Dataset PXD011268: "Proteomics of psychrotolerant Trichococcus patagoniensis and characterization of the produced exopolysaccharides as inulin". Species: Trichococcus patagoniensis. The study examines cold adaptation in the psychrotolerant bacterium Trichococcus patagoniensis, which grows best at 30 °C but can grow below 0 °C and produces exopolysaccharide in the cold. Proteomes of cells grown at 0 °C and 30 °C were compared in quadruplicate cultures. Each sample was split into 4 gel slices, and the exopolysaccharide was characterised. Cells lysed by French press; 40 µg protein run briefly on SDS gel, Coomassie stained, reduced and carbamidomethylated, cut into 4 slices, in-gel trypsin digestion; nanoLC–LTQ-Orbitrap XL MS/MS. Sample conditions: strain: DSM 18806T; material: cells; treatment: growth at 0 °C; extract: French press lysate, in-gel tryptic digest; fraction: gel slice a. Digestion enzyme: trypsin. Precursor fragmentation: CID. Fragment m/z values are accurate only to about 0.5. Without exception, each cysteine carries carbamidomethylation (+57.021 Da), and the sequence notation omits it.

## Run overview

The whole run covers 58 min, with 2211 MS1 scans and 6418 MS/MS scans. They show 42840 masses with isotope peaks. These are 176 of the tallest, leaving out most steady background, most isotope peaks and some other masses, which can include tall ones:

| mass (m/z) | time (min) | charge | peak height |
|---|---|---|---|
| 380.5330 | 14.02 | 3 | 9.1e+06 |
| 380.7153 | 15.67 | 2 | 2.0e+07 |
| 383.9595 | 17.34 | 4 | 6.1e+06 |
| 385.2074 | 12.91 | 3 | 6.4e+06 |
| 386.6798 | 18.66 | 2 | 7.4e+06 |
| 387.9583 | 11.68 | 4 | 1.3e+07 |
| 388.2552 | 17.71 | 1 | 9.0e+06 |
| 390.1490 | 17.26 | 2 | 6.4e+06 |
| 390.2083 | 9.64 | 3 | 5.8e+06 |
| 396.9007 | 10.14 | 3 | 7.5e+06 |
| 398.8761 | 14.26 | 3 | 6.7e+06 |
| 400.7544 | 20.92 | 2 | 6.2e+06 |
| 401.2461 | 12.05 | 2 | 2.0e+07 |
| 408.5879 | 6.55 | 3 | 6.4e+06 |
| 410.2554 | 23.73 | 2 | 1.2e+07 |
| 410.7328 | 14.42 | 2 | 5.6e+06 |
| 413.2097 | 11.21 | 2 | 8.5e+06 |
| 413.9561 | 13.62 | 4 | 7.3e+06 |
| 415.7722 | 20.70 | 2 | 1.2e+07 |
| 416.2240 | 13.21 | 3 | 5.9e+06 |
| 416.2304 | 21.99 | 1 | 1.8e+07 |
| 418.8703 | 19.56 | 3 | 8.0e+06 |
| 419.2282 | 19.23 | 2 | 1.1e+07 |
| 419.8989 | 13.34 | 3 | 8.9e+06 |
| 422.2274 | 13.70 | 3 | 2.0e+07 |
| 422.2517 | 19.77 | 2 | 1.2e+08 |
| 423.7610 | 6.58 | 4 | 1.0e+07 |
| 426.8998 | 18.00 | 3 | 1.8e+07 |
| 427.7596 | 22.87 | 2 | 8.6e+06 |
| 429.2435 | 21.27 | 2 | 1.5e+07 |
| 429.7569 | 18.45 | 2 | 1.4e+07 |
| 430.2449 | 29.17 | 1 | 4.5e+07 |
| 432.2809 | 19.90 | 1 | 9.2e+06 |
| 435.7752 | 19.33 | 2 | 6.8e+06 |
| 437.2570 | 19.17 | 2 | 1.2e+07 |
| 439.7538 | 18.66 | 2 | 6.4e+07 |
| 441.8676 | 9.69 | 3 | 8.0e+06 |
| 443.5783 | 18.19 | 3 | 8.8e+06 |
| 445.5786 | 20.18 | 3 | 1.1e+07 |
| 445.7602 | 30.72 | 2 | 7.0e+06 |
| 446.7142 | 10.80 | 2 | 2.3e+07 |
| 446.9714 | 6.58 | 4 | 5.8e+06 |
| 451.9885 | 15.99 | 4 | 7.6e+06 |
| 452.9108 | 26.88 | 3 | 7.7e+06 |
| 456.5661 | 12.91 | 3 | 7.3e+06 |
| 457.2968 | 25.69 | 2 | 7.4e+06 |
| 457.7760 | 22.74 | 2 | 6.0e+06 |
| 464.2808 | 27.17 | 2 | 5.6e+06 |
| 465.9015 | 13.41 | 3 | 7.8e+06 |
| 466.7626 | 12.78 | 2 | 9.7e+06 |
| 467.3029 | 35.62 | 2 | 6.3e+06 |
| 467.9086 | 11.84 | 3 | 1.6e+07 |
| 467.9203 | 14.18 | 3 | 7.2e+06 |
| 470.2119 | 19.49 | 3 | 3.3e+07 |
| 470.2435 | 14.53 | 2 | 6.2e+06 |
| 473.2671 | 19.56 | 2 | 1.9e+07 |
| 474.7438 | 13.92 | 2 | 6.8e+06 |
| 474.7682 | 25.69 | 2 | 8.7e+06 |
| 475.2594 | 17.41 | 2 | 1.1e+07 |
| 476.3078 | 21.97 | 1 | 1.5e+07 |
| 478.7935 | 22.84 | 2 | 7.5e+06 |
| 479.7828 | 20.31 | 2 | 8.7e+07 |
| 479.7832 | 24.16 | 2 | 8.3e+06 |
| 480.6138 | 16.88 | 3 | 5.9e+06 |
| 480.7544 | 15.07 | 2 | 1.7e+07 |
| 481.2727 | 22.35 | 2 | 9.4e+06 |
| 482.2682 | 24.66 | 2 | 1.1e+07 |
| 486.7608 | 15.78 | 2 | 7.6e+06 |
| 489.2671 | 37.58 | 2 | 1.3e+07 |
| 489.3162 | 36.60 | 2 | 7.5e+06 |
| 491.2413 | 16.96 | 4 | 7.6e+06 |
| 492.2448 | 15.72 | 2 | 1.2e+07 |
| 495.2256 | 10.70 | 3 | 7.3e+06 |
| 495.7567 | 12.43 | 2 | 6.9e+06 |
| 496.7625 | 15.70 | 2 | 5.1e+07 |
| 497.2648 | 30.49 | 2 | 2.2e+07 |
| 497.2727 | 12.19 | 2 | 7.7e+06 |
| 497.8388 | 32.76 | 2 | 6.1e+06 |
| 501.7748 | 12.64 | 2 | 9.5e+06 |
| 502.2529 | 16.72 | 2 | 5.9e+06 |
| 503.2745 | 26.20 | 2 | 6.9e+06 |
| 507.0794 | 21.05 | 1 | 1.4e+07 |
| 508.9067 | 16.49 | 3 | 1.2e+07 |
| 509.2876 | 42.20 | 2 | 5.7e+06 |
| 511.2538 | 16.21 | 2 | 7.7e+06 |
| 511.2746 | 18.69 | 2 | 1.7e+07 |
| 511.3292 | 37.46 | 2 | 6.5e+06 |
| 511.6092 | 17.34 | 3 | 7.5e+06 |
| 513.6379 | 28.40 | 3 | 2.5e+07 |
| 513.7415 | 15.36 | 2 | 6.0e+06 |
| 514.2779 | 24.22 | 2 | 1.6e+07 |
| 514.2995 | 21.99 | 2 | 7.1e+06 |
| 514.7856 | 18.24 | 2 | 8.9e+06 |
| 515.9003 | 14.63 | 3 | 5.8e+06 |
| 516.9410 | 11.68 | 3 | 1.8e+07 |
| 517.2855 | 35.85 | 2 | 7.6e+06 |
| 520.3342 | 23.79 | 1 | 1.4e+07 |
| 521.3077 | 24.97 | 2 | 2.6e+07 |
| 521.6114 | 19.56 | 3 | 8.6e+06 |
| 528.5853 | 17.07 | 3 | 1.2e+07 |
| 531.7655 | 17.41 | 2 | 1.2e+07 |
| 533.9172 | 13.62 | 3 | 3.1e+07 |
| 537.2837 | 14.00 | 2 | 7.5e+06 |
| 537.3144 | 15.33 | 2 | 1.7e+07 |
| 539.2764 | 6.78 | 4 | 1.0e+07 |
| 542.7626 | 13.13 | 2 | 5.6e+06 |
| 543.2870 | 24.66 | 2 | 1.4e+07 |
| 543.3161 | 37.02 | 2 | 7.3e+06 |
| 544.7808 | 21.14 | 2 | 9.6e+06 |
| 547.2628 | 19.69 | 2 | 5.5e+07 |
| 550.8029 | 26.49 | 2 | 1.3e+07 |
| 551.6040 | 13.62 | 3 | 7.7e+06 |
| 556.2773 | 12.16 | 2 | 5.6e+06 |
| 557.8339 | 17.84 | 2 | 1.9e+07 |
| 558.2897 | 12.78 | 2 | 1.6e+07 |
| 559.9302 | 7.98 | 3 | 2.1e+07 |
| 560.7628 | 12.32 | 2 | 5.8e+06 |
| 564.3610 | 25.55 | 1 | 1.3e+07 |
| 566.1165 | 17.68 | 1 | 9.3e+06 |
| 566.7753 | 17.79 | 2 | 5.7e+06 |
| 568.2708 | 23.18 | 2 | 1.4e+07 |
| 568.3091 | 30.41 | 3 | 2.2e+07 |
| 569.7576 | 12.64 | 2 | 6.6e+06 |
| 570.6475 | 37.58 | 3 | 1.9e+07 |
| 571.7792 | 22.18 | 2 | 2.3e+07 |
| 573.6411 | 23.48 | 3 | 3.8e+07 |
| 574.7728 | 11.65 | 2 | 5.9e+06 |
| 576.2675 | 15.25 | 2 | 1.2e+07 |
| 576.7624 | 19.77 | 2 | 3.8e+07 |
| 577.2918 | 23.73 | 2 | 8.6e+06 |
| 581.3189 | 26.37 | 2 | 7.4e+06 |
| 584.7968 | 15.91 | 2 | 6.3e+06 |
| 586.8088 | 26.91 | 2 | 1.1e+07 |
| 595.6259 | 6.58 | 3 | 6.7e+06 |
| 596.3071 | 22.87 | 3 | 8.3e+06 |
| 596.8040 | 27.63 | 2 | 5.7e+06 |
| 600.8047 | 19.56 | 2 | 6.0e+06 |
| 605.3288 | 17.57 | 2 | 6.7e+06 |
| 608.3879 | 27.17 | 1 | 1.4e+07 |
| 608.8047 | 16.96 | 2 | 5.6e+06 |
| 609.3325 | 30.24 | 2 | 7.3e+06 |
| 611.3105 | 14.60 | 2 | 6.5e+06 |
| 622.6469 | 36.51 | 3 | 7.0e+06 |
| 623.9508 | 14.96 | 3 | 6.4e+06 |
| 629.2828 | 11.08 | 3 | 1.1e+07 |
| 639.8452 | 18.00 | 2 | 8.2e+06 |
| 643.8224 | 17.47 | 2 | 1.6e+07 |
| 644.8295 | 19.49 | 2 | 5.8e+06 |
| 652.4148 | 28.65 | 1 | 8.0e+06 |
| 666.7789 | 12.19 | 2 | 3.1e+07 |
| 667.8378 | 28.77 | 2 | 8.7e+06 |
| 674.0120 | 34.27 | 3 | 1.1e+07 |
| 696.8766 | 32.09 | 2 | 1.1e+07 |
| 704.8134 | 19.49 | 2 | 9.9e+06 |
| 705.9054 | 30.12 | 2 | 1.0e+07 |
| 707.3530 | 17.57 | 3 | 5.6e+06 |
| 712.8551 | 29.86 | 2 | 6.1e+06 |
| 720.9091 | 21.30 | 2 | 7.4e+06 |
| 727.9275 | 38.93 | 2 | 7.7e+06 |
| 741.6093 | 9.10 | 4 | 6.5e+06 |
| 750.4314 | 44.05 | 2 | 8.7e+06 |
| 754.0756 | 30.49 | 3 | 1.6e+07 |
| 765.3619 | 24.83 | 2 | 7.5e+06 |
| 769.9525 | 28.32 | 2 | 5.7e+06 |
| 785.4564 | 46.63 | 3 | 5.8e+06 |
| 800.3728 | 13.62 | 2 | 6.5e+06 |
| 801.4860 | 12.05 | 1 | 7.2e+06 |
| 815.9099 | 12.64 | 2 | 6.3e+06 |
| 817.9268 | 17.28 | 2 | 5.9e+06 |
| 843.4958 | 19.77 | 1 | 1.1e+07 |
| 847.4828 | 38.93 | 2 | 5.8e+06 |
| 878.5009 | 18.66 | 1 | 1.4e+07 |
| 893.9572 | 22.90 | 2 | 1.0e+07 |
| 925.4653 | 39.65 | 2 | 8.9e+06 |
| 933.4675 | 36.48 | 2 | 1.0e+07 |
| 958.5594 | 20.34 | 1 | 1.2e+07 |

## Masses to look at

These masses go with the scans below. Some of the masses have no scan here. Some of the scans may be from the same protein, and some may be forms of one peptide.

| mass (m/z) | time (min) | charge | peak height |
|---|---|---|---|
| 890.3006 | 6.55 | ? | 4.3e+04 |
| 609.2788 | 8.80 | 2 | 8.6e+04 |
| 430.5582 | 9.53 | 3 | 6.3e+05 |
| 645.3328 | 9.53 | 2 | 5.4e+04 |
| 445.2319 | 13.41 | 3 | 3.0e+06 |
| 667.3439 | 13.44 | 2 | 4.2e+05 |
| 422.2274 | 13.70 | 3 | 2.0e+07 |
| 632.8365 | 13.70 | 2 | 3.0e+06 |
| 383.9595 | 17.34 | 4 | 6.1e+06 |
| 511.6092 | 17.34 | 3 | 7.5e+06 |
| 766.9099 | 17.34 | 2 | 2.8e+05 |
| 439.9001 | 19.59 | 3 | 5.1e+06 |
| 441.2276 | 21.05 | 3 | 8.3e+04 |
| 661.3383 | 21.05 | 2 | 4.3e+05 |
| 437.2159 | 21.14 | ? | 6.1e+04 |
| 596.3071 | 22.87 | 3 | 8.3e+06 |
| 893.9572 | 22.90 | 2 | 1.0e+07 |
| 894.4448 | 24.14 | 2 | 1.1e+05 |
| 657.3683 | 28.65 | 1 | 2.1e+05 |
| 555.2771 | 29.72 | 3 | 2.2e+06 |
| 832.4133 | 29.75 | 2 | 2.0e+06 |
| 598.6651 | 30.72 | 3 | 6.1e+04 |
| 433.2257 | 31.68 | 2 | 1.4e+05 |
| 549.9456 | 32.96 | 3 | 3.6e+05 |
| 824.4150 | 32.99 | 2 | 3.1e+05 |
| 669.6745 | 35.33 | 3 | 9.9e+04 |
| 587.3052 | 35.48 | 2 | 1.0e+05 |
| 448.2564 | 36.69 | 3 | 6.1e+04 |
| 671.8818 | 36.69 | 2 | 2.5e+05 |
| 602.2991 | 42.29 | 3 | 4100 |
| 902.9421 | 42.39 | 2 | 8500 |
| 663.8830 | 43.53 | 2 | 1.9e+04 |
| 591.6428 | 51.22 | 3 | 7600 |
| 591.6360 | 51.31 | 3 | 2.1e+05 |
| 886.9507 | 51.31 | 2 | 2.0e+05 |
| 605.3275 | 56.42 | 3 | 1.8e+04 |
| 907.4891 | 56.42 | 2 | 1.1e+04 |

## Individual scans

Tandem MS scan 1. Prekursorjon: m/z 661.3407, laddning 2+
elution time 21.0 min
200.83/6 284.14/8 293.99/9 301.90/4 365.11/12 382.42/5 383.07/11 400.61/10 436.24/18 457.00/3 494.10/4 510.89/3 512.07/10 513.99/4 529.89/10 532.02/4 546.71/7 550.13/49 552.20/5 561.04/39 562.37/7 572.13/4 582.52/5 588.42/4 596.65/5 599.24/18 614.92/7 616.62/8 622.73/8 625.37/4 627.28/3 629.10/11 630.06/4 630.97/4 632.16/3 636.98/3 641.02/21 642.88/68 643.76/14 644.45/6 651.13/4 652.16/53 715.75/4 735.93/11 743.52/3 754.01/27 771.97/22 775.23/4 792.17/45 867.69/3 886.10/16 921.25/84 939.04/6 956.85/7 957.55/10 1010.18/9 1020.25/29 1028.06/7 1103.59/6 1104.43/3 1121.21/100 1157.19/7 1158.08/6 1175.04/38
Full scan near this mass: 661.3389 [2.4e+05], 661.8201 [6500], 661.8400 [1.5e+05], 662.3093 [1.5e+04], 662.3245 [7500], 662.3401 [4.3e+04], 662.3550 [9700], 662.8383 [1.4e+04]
Fragment annotation:
ion	m/z
b2	200.83
b3-H2O	284.14
y2	293.99
b3	301.90
y3	365.11
b4-H2O	383.07
y4	436.24
b5-H2O	512.07
b5	529.89
y5-H2O	532.02
y5	550.13
y10^2	561.04
b6-H2O	641.02
precursor-H2O^2	652.16
b7-H2O	754.01
b7	771.97
y7-NH3	775.23
y7	792.17
b8	886.10
y8	921.25
b10-H2O	1010.18
y9	1020.25
y10	1121.21
Hits: {"TVTVEEINAAM(+15.99)K": 0.99}

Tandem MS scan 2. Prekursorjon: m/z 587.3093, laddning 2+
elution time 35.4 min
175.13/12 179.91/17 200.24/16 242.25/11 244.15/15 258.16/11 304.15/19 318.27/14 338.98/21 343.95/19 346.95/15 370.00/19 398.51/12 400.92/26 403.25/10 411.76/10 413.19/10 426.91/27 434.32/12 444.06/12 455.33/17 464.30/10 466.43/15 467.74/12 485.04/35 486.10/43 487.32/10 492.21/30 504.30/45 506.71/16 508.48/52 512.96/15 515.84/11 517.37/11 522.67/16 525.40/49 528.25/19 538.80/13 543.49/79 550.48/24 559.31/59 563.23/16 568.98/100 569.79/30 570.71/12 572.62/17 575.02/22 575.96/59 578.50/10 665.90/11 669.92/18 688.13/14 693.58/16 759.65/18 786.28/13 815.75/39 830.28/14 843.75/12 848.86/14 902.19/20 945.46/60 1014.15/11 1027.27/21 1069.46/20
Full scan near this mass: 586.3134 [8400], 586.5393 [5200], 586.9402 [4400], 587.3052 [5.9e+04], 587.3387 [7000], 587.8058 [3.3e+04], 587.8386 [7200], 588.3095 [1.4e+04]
Fragment annotation: nothing assigned
Hits: not identified

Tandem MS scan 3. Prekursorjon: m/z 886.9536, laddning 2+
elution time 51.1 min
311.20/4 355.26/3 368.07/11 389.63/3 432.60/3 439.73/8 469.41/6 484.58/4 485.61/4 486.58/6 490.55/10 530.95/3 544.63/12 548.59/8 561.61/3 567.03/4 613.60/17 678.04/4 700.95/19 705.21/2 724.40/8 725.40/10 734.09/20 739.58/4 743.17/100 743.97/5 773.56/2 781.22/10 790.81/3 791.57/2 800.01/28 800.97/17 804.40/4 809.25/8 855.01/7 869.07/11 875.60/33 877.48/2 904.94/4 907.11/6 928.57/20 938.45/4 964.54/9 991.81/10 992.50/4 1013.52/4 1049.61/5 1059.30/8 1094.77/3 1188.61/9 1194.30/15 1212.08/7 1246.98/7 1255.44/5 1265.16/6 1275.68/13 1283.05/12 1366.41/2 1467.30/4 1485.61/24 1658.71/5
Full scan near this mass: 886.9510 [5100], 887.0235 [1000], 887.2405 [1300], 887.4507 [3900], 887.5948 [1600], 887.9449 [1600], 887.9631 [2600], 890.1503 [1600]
Fragment annotation:
ion	m/z
y4	490.55
y6	724.40
y13^2	743.17
y7	781.22
y14^2	800.01
y8	928.57
a9	964.54
b9	992.50
b10	1049.61
y9	1059.30
y10	1188.61
y11	1275.68
b13-H2O	1366.41
b14 or y13	1485.61
Hits: {"SSIPLSEMFGYATTLR": 0.99}

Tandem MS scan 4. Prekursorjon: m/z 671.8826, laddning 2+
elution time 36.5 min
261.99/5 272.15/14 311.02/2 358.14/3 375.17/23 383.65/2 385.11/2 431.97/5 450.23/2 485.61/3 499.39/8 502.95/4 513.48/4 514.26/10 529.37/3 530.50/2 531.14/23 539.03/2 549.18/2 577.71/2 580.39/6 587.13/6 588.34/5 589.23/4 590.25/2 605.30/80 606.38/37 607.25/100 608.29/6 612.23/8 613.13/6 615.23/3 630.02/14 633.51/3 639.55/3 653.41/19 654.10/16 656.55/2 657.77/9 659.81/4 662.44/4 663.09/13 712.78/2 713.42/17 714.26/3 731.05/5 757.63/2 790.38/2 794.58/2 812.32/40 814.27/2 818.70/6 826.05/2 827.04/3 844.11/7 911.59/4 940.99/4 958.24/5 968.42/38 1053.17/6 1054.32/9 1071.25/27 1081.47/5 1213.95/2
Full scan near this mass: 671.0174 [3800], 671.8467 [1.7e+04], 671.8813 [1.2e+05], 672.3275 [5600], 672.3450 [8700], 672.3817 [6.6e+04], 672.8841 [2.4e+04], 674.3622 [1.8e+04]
Fragment annotation:
ion	m/z
b2	261.99
y2	272.15
b3-NH3	358.14
b3	375.17
y3	385.11
b4	431.97
b5-NH3	514.26
b5	531.14
y5	612.23
b6	630.02
y6	713.42
y7	812.32
b9	958.24
y9	968.42
b10-NH3	1054.32
b10	1071.25
y10	1081.47
Hits: {"M(+15.99)NLGVVTLNIPR": 0.99}

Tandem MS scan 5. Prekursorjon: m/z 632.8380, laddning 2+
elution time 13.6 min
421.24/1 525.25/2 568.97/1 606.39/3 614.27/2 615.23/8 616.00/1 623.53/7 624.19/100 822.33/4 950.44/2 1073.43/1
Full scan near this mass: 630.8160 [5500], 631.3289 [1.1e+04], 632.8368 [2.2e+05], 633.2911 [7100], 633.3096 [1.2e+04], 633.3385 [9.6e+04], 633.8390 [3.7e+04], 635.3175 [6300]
Fragment annotation:
ion	m/z
y3	421.24
y5	606.39
precursor-H2O^2	624.19
y7	822.33
y8	950.44
Hits: {"QSVQSEGKFVR": 0.99}

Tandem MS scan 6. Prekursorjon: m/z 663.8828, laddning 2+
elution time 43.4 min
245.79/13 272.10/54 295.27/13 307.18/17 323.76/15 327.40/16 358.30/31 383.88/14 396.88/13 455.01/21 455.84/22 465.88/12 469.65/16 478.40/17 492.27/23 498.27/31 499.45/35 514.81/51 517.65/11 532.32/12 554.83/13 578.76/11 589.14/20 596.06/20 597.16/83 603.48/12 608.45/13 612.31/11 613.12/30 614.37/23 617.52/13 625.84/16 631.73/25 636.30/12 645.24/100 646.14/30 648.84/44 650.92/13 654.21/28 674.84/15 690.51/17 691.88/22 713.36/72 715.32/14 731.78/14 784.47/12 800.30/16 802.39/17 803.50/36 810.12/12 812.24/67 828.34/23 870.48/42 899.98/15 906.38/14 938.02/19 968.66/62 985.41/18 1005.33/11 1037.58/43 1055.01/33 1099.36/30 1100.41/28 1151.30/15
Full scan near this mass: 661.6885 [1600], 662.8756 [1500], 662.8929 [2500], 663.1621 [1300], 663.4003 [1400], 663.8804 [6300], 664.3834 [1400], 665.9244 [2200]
Compared with scan 4, this peptide measures about 16.00 Da lighter. Shared peaks include that scan's y2, y5, y6, y7 and y9.
Fragment annotation:
ion	m/z
y2	272.10
b5-NH3	498.27
y4	499.45
y5	612.31
y6	713.36
b7	715.32
y7	812.24
b8	828.34
y9	968.66
b10-H2O	1037.58
Hits: {"MNLGVVTLNIPR": 0.99}

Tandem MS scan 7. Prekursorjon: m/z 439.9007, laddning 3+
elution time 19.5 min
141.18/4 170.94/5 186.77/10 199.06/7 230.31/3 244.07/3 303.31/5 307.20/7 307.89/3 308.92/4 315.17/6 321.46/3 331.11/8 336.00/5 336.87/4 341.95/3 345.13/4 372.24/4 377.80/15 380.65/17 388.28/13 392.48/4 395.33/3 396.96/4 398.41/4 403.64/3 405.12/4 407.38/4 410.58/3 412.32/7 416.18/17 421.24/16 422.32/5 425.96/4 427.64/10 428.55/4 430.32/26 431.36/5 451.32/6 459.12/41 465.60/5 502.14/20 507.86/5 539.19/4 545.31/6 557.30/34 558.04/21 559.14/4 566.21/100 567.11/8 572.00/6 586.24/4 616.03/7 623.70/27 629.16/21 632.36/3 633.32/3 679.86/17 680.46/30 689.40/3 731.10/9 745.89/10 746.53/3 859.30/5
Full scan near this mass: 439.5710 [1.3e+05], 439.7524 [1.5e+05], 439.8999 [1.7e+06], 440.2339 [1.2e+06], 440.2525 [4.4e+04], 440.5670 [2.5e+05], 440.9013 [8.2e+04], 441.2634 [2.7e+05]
Fragment annotation:
ion	m/z
b2	186.77
b6^2	345.13
y10^3	377.80
y7^2	380.65
y3	388.28
y11^3	416.18
b8-H2O^2	421.24
b8^2	430.32
y4	459.12
b9^2	465.60
y9^2	502.14
y10-H2O^2	557.30
b5	558.04
b5 isotope	559.14
y10^2	566.21
b11^2	586.24
y11^2	623.70
y6	629.16
b7	745.89
b8	859.30
Hits: {"ADQDKMGIALQK": 0.99}

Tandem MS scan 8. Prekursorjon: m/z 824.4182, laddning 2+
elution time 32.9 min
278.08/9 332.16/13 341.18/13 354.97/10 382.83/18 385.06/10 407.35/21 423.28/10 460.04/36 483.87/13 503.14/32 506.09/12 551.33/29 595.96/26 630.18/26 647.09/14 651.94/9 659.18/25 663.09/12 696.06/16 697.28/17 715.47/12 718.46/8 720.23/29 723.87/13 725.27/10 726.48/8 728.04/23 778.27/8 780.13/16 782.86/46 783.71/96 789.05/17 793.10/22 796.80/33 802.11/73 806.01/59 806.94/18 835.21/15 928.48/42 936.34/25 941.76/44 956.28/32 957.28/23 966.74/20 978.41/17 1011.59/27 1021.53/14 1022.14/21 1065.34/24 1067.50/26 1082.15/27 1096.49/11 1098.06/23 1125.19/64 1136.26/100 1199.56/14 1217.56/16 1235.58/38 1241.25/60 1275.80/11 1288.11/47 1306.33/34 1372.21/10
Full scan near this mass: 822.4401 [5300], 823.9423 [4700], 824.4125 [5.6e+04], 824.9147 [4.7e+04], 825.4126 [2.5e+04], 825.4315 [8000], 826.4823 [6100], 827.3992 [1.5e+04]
Fragment annotation:
ion	m/z
a4	385.06
y13^2	718.46
y6	720.23
y7	835.21
b9	928.48
y8	936.34
y9	1065.34
y10	1136.26
y11	1235.58
y12	1306.33
Hits: {"LVEAVAETDEALMEK": 0.99}

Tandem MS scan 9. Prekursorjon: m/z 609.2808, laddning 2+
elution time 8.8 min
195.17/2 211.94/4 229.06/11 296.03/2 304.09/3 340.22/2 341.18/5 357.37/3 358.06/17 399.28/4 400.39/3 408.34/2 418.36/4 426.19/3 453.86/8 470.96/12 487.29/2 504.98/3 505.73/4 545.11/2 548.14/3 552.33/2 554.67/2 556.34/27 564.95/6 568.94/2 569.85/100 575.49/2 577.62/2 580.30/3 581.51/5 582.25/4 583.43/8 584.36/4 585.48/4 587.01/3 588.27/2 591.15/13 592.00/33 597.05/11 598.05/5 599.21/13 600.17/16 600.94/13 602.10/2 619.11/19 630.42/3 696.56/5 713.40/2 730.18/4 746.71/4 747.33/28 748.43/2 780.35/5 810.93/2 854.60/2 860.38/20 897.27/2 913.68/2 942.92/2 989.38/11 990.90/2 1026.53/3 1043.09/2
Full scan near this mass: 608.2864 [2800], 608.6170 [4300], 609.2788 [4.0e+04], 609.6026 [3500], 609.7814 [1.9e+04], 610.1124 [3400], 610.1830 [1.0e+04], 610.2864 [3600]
Fragment annotation:
ion	m/z
b2-NH3	211.94
b2	229.06
y2	304.09
b3-NH3	341.18
b3	358.06
b4	470.96
y9^2	552.33
b5-NH3	582.25
b5	599.21
precursor-H2O^2	600.17
y5	619.11
y6-NH3	730.18
y6	747.33
y6 isotope	748.43
y7	860.38
b8-NH3	897.27
y8	989.38
Hits: {"NNELQNSNER": 0.99}

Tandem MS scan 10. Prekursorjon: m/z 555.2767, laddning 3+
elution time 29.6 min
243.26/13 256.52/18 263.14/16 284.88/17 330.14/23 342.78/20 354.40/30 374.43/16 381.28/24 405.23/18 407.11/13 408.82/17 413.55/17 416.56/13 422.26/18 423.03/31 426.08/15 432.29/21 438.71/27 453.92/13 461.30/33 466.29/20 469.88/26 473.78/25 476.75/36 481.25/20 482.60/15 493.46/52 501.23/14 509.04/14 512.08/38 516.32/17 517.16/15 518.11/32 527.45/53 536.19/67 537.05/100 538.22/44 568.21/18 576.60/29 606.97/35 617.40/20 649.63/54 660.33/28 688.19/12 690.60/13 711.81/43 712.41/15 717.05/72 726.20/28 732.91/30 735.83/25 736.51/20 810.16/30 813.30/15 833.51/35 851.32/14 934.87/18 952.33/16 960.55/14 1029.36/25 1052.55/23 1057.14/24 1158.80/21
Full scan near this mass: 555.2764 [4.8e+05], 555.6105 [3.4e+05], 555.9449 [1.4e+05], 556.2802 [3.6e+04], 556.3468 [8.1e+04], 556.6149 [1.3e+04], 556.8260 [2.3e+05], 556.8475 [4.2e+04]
Relative to scan 8, this peptide measures about 15.99 Da heavier. Shifted by that mass, divided by the ion's charge: that scan's y7 to 851.32, y8 to 952.33, y13^2 to 726.20.
Fragment annotation:
ion	m/z
b8^2	407.11
y3	423.03
y7^2	426.08
y8^2	476.75
b5	512.08
y4	536.19
y10^2	576.60
y5	606.97
b7	712.41
y13^2	726.20
b8	813.30
y7	851.32
y8	952.33
Hits: {"LVEAVAETDEALM(+15.99)EK": 0.99}

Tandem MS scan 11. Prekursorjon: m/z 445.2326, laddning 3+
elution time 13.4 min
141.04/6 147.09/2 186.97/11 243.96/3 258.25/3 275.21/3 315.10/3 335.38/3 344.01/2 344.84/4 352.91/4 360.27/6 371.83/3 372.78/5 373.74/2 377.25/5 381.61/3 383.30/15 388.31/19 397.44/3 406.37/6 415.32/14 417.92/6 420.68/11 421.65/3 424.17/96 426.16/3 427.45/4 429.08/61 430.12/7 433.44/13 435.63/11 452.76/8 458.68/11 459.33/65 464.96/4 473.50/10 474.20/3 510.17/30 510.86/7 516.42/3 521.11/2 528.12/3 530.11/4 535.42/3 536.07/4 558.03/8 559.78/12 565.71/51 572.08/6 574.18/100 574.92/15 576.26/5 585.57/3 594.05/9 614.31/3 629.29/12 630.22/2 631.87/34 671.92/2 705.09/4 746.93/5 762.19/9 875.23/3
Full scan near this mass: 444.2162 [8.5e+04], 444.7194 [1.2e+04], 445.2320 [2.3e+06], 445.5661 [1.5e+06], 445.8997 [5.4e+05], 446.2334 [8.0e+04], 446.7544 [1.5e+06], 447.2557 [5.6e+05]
Against scan 7, the neutral mass is about 16.00 Da heavier. The peaks in common include scan 7's b2, b5, y3, y4 and y6. Moved by the same mass, divided by the ion's charge: scan 7's b7 to 762.19, b8 to 875.23, b9^2 to 473.50, b11^2 to 594.05, y9^2 to 510.17.
Fragment annotation:
ion	m/z
y1	147.09
b2	186.97
y2	275.21
b7^2	381.61
y10^3	383.30
y3	388.31
b8-H2O^2	429.08
y8^2	452.76
y4	459.33
b9^2	473.50
y9^2	510.17
b5	558.03
y10^2	574.18
b11^2	594.05
y6	629.29
y6 isotope	630.22
y11^2	631.87
b6	705.09
b7	762.19
b8	875.23
Hits: {"ADQDKM(+15.99)GIALQK": 0.99}

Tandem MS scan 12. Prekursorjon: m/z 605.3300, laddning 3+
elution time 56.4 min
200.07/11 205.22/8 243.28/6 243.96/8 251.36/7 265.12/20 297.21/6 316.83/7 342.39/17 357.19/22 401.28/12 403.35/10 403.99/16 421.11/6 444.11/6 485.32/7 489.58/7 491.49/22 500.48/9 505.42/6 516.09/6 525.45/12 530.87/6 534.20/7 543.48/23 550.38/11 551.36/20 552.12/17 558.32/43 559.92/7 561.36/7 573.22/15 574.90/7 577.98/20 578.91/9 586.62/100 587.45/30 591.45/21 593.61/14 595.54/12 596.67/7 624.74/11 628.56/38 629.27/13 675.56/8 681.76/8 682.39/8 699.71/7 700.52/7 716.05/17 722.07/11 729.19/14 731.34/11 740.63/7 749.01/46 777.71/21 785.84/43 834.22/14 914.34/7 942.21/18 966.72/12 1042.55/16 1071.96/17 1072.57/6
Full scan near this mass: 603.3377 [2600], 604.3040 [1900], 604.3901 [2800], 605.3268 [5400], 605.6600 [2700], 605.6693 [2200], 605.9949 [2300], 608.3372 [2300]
Fragment annotation:
ion	m/z
b2	243.96
b3	357.19
y6	558.32
b11^2	593.61
b12^2	628.56
b6	682.39
b15^2	749.01
y16^2	785.84
y10	914.34
b10	1072.57
Hits: {"NEIPEVFAGDIAAAVGLK": 0.90}

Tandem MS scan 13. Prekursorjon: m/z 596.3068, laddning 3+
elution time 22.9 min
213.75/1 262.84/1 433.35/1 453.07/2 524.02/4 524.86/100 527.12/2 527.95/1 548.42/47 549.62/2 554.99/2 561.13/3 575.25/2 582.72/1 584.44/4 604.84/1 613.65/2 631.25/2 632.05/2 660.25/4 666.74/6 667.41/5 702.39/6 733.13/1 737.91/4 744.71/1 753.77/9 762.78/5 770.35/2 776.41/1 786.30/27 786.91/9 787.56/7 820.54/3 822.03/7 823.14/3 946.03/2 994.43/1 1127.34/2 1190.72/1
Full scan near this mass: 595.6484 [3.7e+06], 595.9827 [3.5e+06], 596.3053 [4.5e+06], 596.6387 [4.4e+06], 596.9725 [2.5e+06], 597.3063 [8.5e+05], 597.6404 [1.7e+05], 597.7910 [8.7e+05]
Fragment annotation:
ion	m/z
b11-H2O^2	554.99
y5	561.13
y6	660.25
y15-H2O^2	753.77
y15^2	762.78
Hits: {"VYAGTLQSGSYVQNATK": 0.90}

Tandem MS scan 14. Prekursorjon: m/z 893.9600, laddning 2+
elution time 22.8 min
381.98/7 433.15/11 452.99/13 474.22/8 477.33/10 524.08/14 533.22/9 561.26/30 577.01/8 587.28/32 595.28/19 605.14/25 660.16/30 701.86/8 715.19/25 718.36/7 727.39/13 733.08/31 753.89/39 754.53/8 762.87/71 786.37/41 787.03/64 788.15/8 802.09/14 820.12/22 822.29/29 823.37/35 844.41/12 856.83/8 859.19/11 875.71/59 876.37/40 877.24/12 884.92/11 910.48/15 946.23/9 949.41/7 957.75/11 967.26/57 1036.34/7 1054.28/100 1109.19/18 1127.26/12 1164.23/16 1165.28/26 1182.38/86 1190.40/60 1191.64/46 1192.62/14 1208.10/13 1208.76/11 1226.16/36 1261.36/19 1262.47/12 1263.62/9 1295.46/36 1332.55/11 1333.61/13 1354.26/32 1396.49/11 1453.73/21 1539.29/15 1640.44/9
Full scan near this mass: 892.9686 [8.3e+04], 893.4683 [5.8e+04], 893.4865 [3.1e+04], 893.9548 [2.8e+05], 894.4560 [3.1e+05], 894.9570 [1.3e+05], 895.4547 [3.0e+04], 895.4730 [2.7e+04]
Same neutral mass as scan 13, in a different charge state and at about the same time. The peaks in common include scan 13's y5, y6 and y15^2.
Fragment annotation:
ion	m/z
y4	433.15
b5-H2O	474.22
y5	561.26
a6	577.01
b6-H2O	587.28
b6	605.14
y6	660.16
b7-H2O	715.19
y14-H2O^2	718.36
y14^2	727.39
b7	733.08
y15^2	762.87
b8-H2O	802.09
b8	820.12
y7	823.37
y16^2	844.41
b9-H2O	859.19
precursor-H2O^2	884.92
y8	910.48
b10-H2O	946.23
y9-H2O	949.41
y9	967.26
y10-H2O	1036.34
y10	1054.28
b11-H2O	1109.19
b11	1127.26
y11-NH3	1165.28
y11	1182.38
y12	1295.46
b13	1354.26
y13	1396.49
y14	1453.73
b16	1640.44
Hits: {"VYAGTLQSGSYVQNATK": 0.99}

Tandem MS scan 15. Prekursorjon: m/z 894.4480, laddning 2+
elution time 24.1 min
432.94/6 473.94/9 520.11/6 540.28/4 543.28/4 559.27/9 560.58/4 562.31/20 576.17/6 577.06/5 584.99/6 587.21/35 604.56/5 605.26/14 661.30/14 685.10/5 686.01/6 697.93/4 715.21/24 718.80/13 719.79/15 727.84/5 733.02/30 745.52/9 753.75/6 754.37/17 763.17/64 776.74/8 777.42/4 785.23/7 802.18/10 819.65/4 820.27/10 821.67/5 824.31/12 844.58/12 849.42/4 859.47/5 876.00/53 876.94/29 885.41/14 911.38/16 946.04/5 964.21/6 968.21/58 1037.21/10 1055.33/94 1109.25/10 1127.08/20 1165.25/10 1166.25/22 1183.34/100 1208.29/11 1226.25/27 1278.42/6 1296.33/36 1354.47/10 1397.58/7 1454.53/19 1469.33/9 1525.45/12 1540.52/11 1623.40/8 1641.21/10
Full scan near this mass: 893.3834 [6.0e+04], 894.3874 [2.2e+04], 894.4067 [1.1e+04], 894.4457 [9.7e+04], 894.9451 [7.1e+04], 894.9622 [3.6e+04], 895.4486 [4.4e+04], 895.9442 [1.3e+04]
Compared with scan 14, the neutral mass is about 0.98 Da heavier. Recurring here: scan 14's b6, b7, b8, b13, y14^2, y15^2 and y16^2.
Fragment annotation:
ion	m/z
b5-H2O	473.94
y5	562.31
b6-H2O	587.21
b6	605.26
y6	661.30
b7-H2O	715.21
y14-H2O^2	718.80
y14^2	727.84
b7	733.02
y15-H2O^2	754.37
y15^2	763.17
b8-H2O	802.18
b8	820.27
y7	824.31
y16^2	844.58
precursor-H2O^2	885.41
y8	911.38
b10	964.21
y9	968.21
y10-H2O	1037.21
y10	1055.33
b11-H2O	1109.25
y11-NH3	1166.25
y11	1183.34
b12-H2O	1208.29
b12	1226.25
y12-H2O	1278.42
y12	1296.33
b13	1354.47
y13	1397.58
y14	1454.53
b14	1469.33
y15	1525.45
b15	1540.52
b16-H2O	1623.40
Hits: {"VYAGTLQSGSYVQN(+0.98)ATK": 0.65, "VYAGTLQSGSYVQ(+0.98)NATK": 0.30}
Too few site-determining ions to place the modification firmly.

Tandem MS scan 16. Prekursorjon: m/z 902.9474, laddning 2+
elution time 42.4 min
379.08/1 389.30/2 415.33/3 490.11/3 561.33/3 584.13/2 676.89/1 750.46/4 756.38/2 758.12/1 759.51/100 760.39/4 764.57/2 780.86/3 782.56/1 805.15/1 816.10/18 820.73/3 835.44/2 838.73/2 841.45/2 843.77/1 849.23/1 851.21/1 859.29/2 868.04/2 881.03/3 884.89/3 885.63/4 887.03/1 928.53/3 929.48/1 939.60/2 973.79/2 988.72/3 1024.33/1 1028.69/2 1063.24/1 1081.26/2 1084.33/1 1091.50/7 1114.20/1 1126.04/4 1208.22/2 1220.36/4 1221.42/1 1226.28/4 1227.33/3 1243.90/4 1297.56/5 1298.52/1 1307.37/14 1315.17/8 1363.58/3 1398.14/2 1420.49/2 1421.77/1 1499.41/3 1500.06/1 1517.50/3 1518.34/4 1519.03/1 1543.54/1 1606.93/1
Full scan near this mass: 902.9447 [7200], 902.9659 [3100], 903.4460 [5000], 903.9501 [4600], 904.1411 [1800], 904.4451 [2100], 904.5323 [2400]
Compared with scan 3, this peptide measures about 31.99 Da heavier. Recurring here: scan 3's y4. Moved by the same mass, divided by the ion's charge: scan 3's y9 to 1091.50, y10 to 1220.36, y11 to 1307.37, y13^2 to 759.51, y14^2 to 816.10.
Fragment annotation:
ion	m/z
y3	389.30
y4	490.11
y5	561.33
y13^2	759.51
y14^2	816.10
y9	1091.50
y10	1220.36
y10 isotope	1221.42
b11-H2O	1226.28
b11-H2O isotope	1227.33
b12-H2O	1297.56
b12-H2O isotope	1298.52
y11	1307.37
y12	1420.49
Hits: {"SSIPLSEM(+31.99)FGYATTLR": 0.90}

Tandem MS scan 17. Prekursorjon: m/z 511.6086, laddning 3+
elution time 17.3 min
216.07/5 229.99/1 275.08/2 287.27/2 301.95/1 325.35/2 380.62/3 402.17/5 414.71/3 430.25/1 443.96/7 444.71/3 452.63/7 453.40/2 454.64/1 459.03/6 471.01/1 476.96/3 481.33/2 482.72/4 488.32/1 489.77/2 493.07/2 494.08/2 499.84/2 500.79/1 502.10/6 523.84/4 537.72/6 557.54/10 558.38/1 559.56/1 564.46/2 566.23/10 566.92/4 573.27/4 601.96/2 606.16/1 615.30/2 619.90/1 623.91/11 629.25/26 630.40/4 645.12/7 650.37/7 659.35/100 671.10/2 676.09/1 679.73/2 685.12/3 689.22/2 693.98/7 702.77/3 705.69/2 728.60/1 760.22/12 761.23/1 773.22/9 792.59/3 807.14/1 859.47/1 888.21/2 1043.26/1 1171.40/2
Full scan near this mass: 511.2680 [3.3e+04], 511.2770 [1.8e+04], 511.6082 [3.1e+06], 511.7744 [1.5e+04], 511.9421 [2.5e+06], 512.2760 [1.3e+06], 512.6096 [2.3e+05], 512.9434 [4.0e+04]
Compared with scan 7, the neutral mass is about 215.12 Da heavier. The peaks in common include that scan's y4, y6, y7^2, y10^2 and y11^2. Shifted by that mass, divided by the ion's charge: that scan's b2 to 402.17 (b4 here), b5 to 773.22 (b7 here), b6^2 to 452.63 (b8^2 here), b8^2 to 537.72 (b10^2 here), b9^2 to 573.27 (b11^2 here).
Fragment annotation:
ion	m/z
b2	216.07
y7^2	380.62
b4	402.17
b8^2	452.63
y4	459.03
b10^2	537.72
y10-H2O^2 or y10-NH3^2	557.54
y10^2	566.23
b11^2	573.27
y11^2	623.91
y6	629.25
y6 isotope	630.40
b6	645.12
y12-H2O^2	650.37
y12^2	659.35
b13^2	693.98
y7	760.22
y7 isotope	761.23
b7	773.22
y8	888.21
Hits: {"SKADQDKMGIALQK": 0.99}

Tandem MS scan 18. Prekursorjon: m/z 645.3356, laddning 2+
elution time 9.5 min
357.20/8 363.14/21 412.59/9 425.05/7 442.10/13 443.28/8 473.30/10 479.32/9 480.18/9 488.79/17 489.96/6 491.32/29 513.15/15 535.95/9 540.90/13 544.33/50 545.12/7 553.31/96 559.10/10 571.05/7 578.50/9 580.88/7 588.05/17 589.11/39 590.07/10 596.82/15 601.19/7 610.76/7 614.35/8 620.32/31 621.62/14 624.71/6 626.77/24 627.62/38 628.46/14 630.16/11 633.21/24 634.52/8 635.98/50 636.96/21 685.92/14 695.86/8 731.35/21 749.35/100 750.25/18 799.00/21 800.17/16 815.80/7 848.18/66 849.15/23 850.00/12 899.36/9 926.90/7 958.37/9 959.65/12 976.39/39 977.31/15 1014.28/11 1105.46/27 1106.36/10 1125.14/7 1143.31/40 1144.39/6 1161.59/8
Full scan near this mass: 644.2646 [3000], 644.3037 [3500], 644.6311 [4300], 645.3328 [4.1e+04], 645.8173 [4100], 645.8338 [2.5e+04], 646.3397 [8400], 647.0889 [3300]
Fragment annotation:
ion	m/z
y3	363.14
b4-NH3	425.05
b4	442.10
y8^2	488.79
y4	491.32
y9^2	553.31
y10^2	589.11
y5	620.32
precursor-H2O^2	635.98
y6-H2O	731.35
y6	749.35
y6 isotope	750.25
y7	848.18
y7 isotope	849.15
y8-H2O	958.37
y8	976.39
y8 isotope	977.31
b9	1014.28
y9	1105.46
y9 isotope	1106.36
b10	1143.31
b10 isotope	1144.39
Hits: {"LAEQVEEKSEK": 0.99}

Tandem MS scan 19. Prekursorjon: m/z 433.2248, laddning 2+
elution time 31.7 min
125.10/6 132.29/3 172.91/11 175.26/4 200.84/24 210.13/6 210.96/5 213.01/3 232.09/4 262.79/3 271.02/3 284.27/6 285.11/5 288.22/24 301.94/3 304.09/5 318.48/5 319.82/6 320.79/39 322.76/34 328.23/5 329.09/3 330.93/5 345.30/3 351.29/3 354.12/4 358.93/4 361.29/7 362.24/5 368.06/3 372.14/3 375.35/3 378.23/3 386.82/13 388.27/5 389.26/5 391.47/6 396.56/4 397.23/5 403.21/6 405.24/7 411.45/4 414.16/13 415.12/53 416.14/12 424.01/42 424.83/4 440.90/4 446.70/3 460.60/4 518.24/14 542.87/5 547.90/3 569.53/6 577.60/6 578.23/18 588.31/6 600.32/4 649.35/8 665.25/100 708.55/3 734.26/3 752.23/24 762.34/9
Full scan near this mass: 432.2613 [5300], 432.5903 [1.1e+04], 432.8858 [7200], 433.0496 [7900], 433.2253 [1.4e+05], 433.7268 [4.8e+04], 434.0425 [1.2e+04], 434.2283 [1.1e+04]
Fragment annotation:
ion	m/z
y2	288.22
y3	403.21
precursor-H2O^2	424.01
y4	518.24
b5	578.23
y5	665.25
y6-H2O	734.26
y6	752.23
Hits: {"LSFDDLR": 0.95}

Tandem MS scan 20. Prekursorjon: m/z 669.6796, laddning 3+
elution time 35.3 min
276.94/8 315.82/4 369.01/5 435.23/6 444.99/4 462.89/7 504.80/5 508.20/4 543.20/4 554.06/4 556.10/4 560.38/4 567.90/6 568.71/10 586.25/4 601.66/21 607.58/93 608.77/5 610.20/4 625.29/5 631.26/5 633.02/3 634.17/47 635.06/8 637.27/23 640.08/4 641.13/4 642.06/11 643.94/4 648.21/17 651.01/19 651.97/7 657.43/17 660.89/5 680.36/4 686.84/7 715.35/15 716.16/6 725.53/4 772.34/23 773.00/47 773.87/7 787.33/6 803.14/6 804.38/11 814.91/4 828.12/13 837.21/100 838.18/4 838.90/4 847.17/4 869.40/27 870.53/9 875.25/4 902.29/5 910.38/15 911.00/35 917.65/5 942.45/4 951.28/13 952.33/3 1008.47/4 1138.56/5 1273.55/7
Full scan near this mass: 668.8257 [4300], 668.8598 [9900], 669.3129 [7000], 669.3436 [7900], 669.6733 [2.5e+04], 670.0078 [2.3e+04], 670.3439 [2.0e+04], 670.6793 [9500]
Fragment annotation:
ion	m/z
b4	462.89
y5-NH3	543.20
y17-H2O^3	601.66
y17^3	607.58
y12^2	637.27
y13^2	686.84
y14^2 or b14-H2O^2	715.35
y7	772.34
y15^2	773.00
y16^2	837.21
b8	847.17
y8	869.40
y8 isotope	870.53
y17^2	911.00
y12	1273.55
Hits: {"DAM(+15.99)EN(+0.98)GVLAGYPLVDVKAK": 0.98}

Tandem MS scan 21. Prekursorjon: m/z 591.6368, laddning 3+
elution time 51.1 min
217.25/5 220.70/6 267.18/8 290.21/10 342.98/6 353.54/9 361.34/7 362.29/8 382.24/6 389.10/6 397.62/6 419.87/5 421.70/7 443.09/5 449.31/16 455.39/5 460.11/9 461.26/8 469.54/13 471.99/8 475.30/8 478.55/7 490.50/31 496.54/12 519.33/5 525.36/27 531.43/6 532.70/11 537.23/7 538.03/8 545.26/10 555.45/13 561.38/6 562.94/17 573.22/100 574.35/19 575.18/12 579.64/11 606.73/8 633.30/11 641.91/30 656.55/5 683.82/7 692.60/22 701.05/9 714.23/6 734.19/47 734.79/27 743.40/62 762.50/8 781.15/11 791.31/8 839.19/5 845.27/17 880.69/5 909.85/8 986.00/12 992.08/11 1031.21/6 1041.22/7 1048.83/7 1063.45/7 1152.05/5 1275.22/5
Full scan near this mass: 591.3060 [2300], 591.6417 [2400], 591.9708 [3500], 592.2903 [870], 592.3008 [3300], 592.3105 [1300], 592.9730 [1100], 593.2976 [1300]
Same neutral mass as scan 3, at another charge and at about the same time. The peaks in common include scan 3's b9, y4 and y7.
Fragment annotation:
ion	m/z
y3	389.10
y4-H2O	471.99
y4	490.50
b9^2	496.54
b10^2	525.36
b11^2	606.73
b12-H2O^2	633.30
b12^2	641.91
b13-H2O^2	683.82
b13^2	692.60
b7	714.23
b14-H2O^2 or y13-H2O^2	734.19
y13^2 or b14^2	743.40
y7	781.15
b8	845.27
b9	992.08
Hits: {"SSIPLSEMFGYATTLR": 0.99}

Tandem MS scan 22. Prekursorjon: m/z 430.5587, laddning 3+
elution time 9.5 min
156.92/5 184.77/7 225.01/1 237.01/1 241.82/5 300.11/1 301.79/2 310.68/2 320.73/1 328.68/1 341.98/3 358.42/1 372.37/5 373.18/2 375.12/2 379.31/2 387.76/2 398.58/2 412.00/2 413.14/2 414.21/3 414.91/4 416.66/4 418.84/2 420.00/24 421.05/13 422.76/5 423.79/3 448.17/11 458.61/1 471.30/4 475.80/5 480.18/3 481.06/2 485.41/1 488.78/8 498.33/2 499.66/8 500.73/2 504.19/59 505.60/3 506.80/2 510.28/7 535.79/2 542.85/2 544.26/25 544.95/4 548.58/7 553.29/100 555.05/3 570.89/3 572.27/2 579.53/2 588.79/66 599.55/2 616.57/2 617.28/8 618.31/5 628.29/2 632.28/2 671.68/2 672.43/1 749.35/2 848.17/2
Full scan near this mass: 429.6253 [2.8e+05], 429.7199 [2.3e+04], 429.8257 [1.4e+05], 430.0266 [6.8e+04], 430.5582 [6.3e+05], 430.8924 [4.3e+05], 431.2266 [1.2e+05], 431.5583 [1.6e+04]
The same neutral mass as scan 18, in a different charge state and at about the same time. Recurring here: that scan's y8^2, y9^2 and y10^2.
Fragment annotation:
ion	m/z
y8^2	488.78
y9-H2O^2	544.26
y9^2	553.29
b10^2	572.27
y10^2	588.79
Hits: {"LAEQVEEKSEK": 0.99}

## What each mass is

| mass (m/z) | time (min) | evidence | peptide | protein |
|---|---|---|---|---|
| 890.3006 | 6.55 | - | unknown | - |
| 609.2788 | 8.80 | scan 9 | NNELQNSNER | DNA helicase-2/ATP-dependent DNA helicase PcrA (A0A2T5IHK1) |
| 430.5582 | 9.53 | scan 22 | LAEQVEEKSEK | DNA helicase-2/ATP-dependent DNA helicase PcrA (A0A2T5IHK1) |
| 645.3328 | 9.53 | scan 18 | LAEQVEEKSEK | DNA helicase-2/ATP-dependent DNA helicase PcrA (A0A2T5IHK1) |
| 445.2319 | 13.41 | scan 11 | ADQDKM(+15.99)GIALQK | fusA |
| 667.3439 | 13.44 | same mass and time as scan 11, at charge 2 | ADQDKM(+15.99)GIALQK | fusA |
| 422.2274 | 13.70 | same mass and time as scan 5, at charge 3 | QSVQSEGKFVR | fusA |
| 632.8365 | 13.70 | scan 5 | QSVQSEGKFVR | fusA |
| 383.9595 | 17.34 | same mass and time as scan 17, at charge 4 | SKADQDKMGIALQK | fusA |
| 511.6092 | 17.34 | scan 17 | SKADQDKMGIALQK | fusA |
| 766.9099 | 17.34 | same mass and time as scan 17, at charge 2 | SKADQDKMGIALQK | fusA |
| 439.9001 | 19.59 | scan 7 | ADQDKMGIALQK | fusA |
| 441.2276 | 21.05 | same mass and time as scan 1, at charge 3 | TVTVEEINAAM(+15.99)K | Glyceraldehyde-3-phosphate dehydrogenase (A0A2T5IN64) |
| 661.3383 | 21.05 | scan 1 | TVTVEEINAAM(+15.99)K | Glyceraldehyde-3-phosphate dehydrogenase (A0A2T5IN64) |
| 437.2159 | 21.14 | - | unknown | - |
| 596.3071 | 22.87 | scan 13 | VYAGTLQSGSYVQNATK | fusA |
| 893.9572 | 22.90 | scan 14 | VYAGTLQSGSYVQNATK | fusA |
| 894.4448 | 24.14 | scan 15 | VYAGTLQSGSYVQN(+0.98)ATK (site uncertain) | fusA |
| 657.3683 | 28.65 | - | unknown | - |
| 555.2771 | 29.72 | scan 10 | LVEAVAETDEALM(+15.99)EK | fusA |
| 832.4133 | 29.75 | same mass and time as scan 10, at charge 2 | LVEAVAETDEALM(+15.99)EK | fusA |
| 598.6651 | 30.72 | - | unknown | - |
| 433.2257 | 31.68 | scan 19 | LSFDDLR | DNA helicase-2/ATP-dependent DNA helicase PcrA (A0A2T5IHK1) |
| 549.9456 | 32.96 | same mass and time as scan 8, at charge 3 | LVEAVAETDEALMEK | fusA |
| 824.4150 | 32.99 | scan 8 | LVEAVAETDEALMEK | fusA |
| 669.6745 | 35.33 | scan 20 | DAM(+15.99)EN(+0.98)GVLAGYPLVDVKAK | fusA |
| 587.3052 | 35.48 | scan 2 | unknown | - |
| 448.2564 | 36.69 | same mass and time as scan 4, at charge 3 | M(+15.99)NLGVVTLNIPR | Ribonucleoside-triphosphate reductase class III catalytic subunit (A0A2T5IJN1) |
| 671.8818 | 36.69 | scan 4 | M(+15.99)NLGVVTLNIPR | Ribonucleoside-triphosphate reductase class III catalytic subunit (A0A2T5IJN1) |
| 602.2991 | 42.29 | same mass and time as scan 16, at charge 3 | SSIPLSEM(+31.99)FGYATTLR | fusA |
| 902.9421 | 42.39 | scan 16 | SSIPLSEM(+31.99)FGYATTLR | fusA |
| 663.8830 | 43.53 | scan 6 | MNLGVVTLNIPR | Ribonucleoside-triphosphate reductase class III catalytic subunit (A0A2T5IJN1) |
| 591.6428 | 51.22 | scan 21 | SSIPLSEMFGYATTLR | fusA |
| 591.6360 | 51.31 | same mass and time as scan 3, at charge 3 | SSIPLSEMFGYATTLR | fusA |
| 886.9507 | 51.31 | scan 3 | SSIPLSEMFGYATTLR | fusA |
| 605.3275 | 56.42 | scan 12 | NEIPEVFAGDIAAAVGLK | fusA |
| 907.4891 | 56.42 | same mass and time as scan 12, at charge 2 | NEIPEVFAGDIAAAVGLK | fusA |

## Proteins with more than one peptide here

- Scans 3, 5, 7, 8, 10, 11, 12, 13, 14, 15, 16, 17, 20 and 21: 8 peptides of Elongation factor G (fusA, A0A2T5IP98). These scans cover residues 215-229, 330-346, 364-381, 416-429, 488-498, 547-565 and 644-659 of its 696 residues.
- Scans 9, 18, 19 and 22: 3 peptides of DNA helicase-2/ATP-dependent DNA helicase PcrA (C8U37_11446, A0A2T5IHK1). These scans cover residues 26-36, 75-84 and 557-563 of its 747 residues.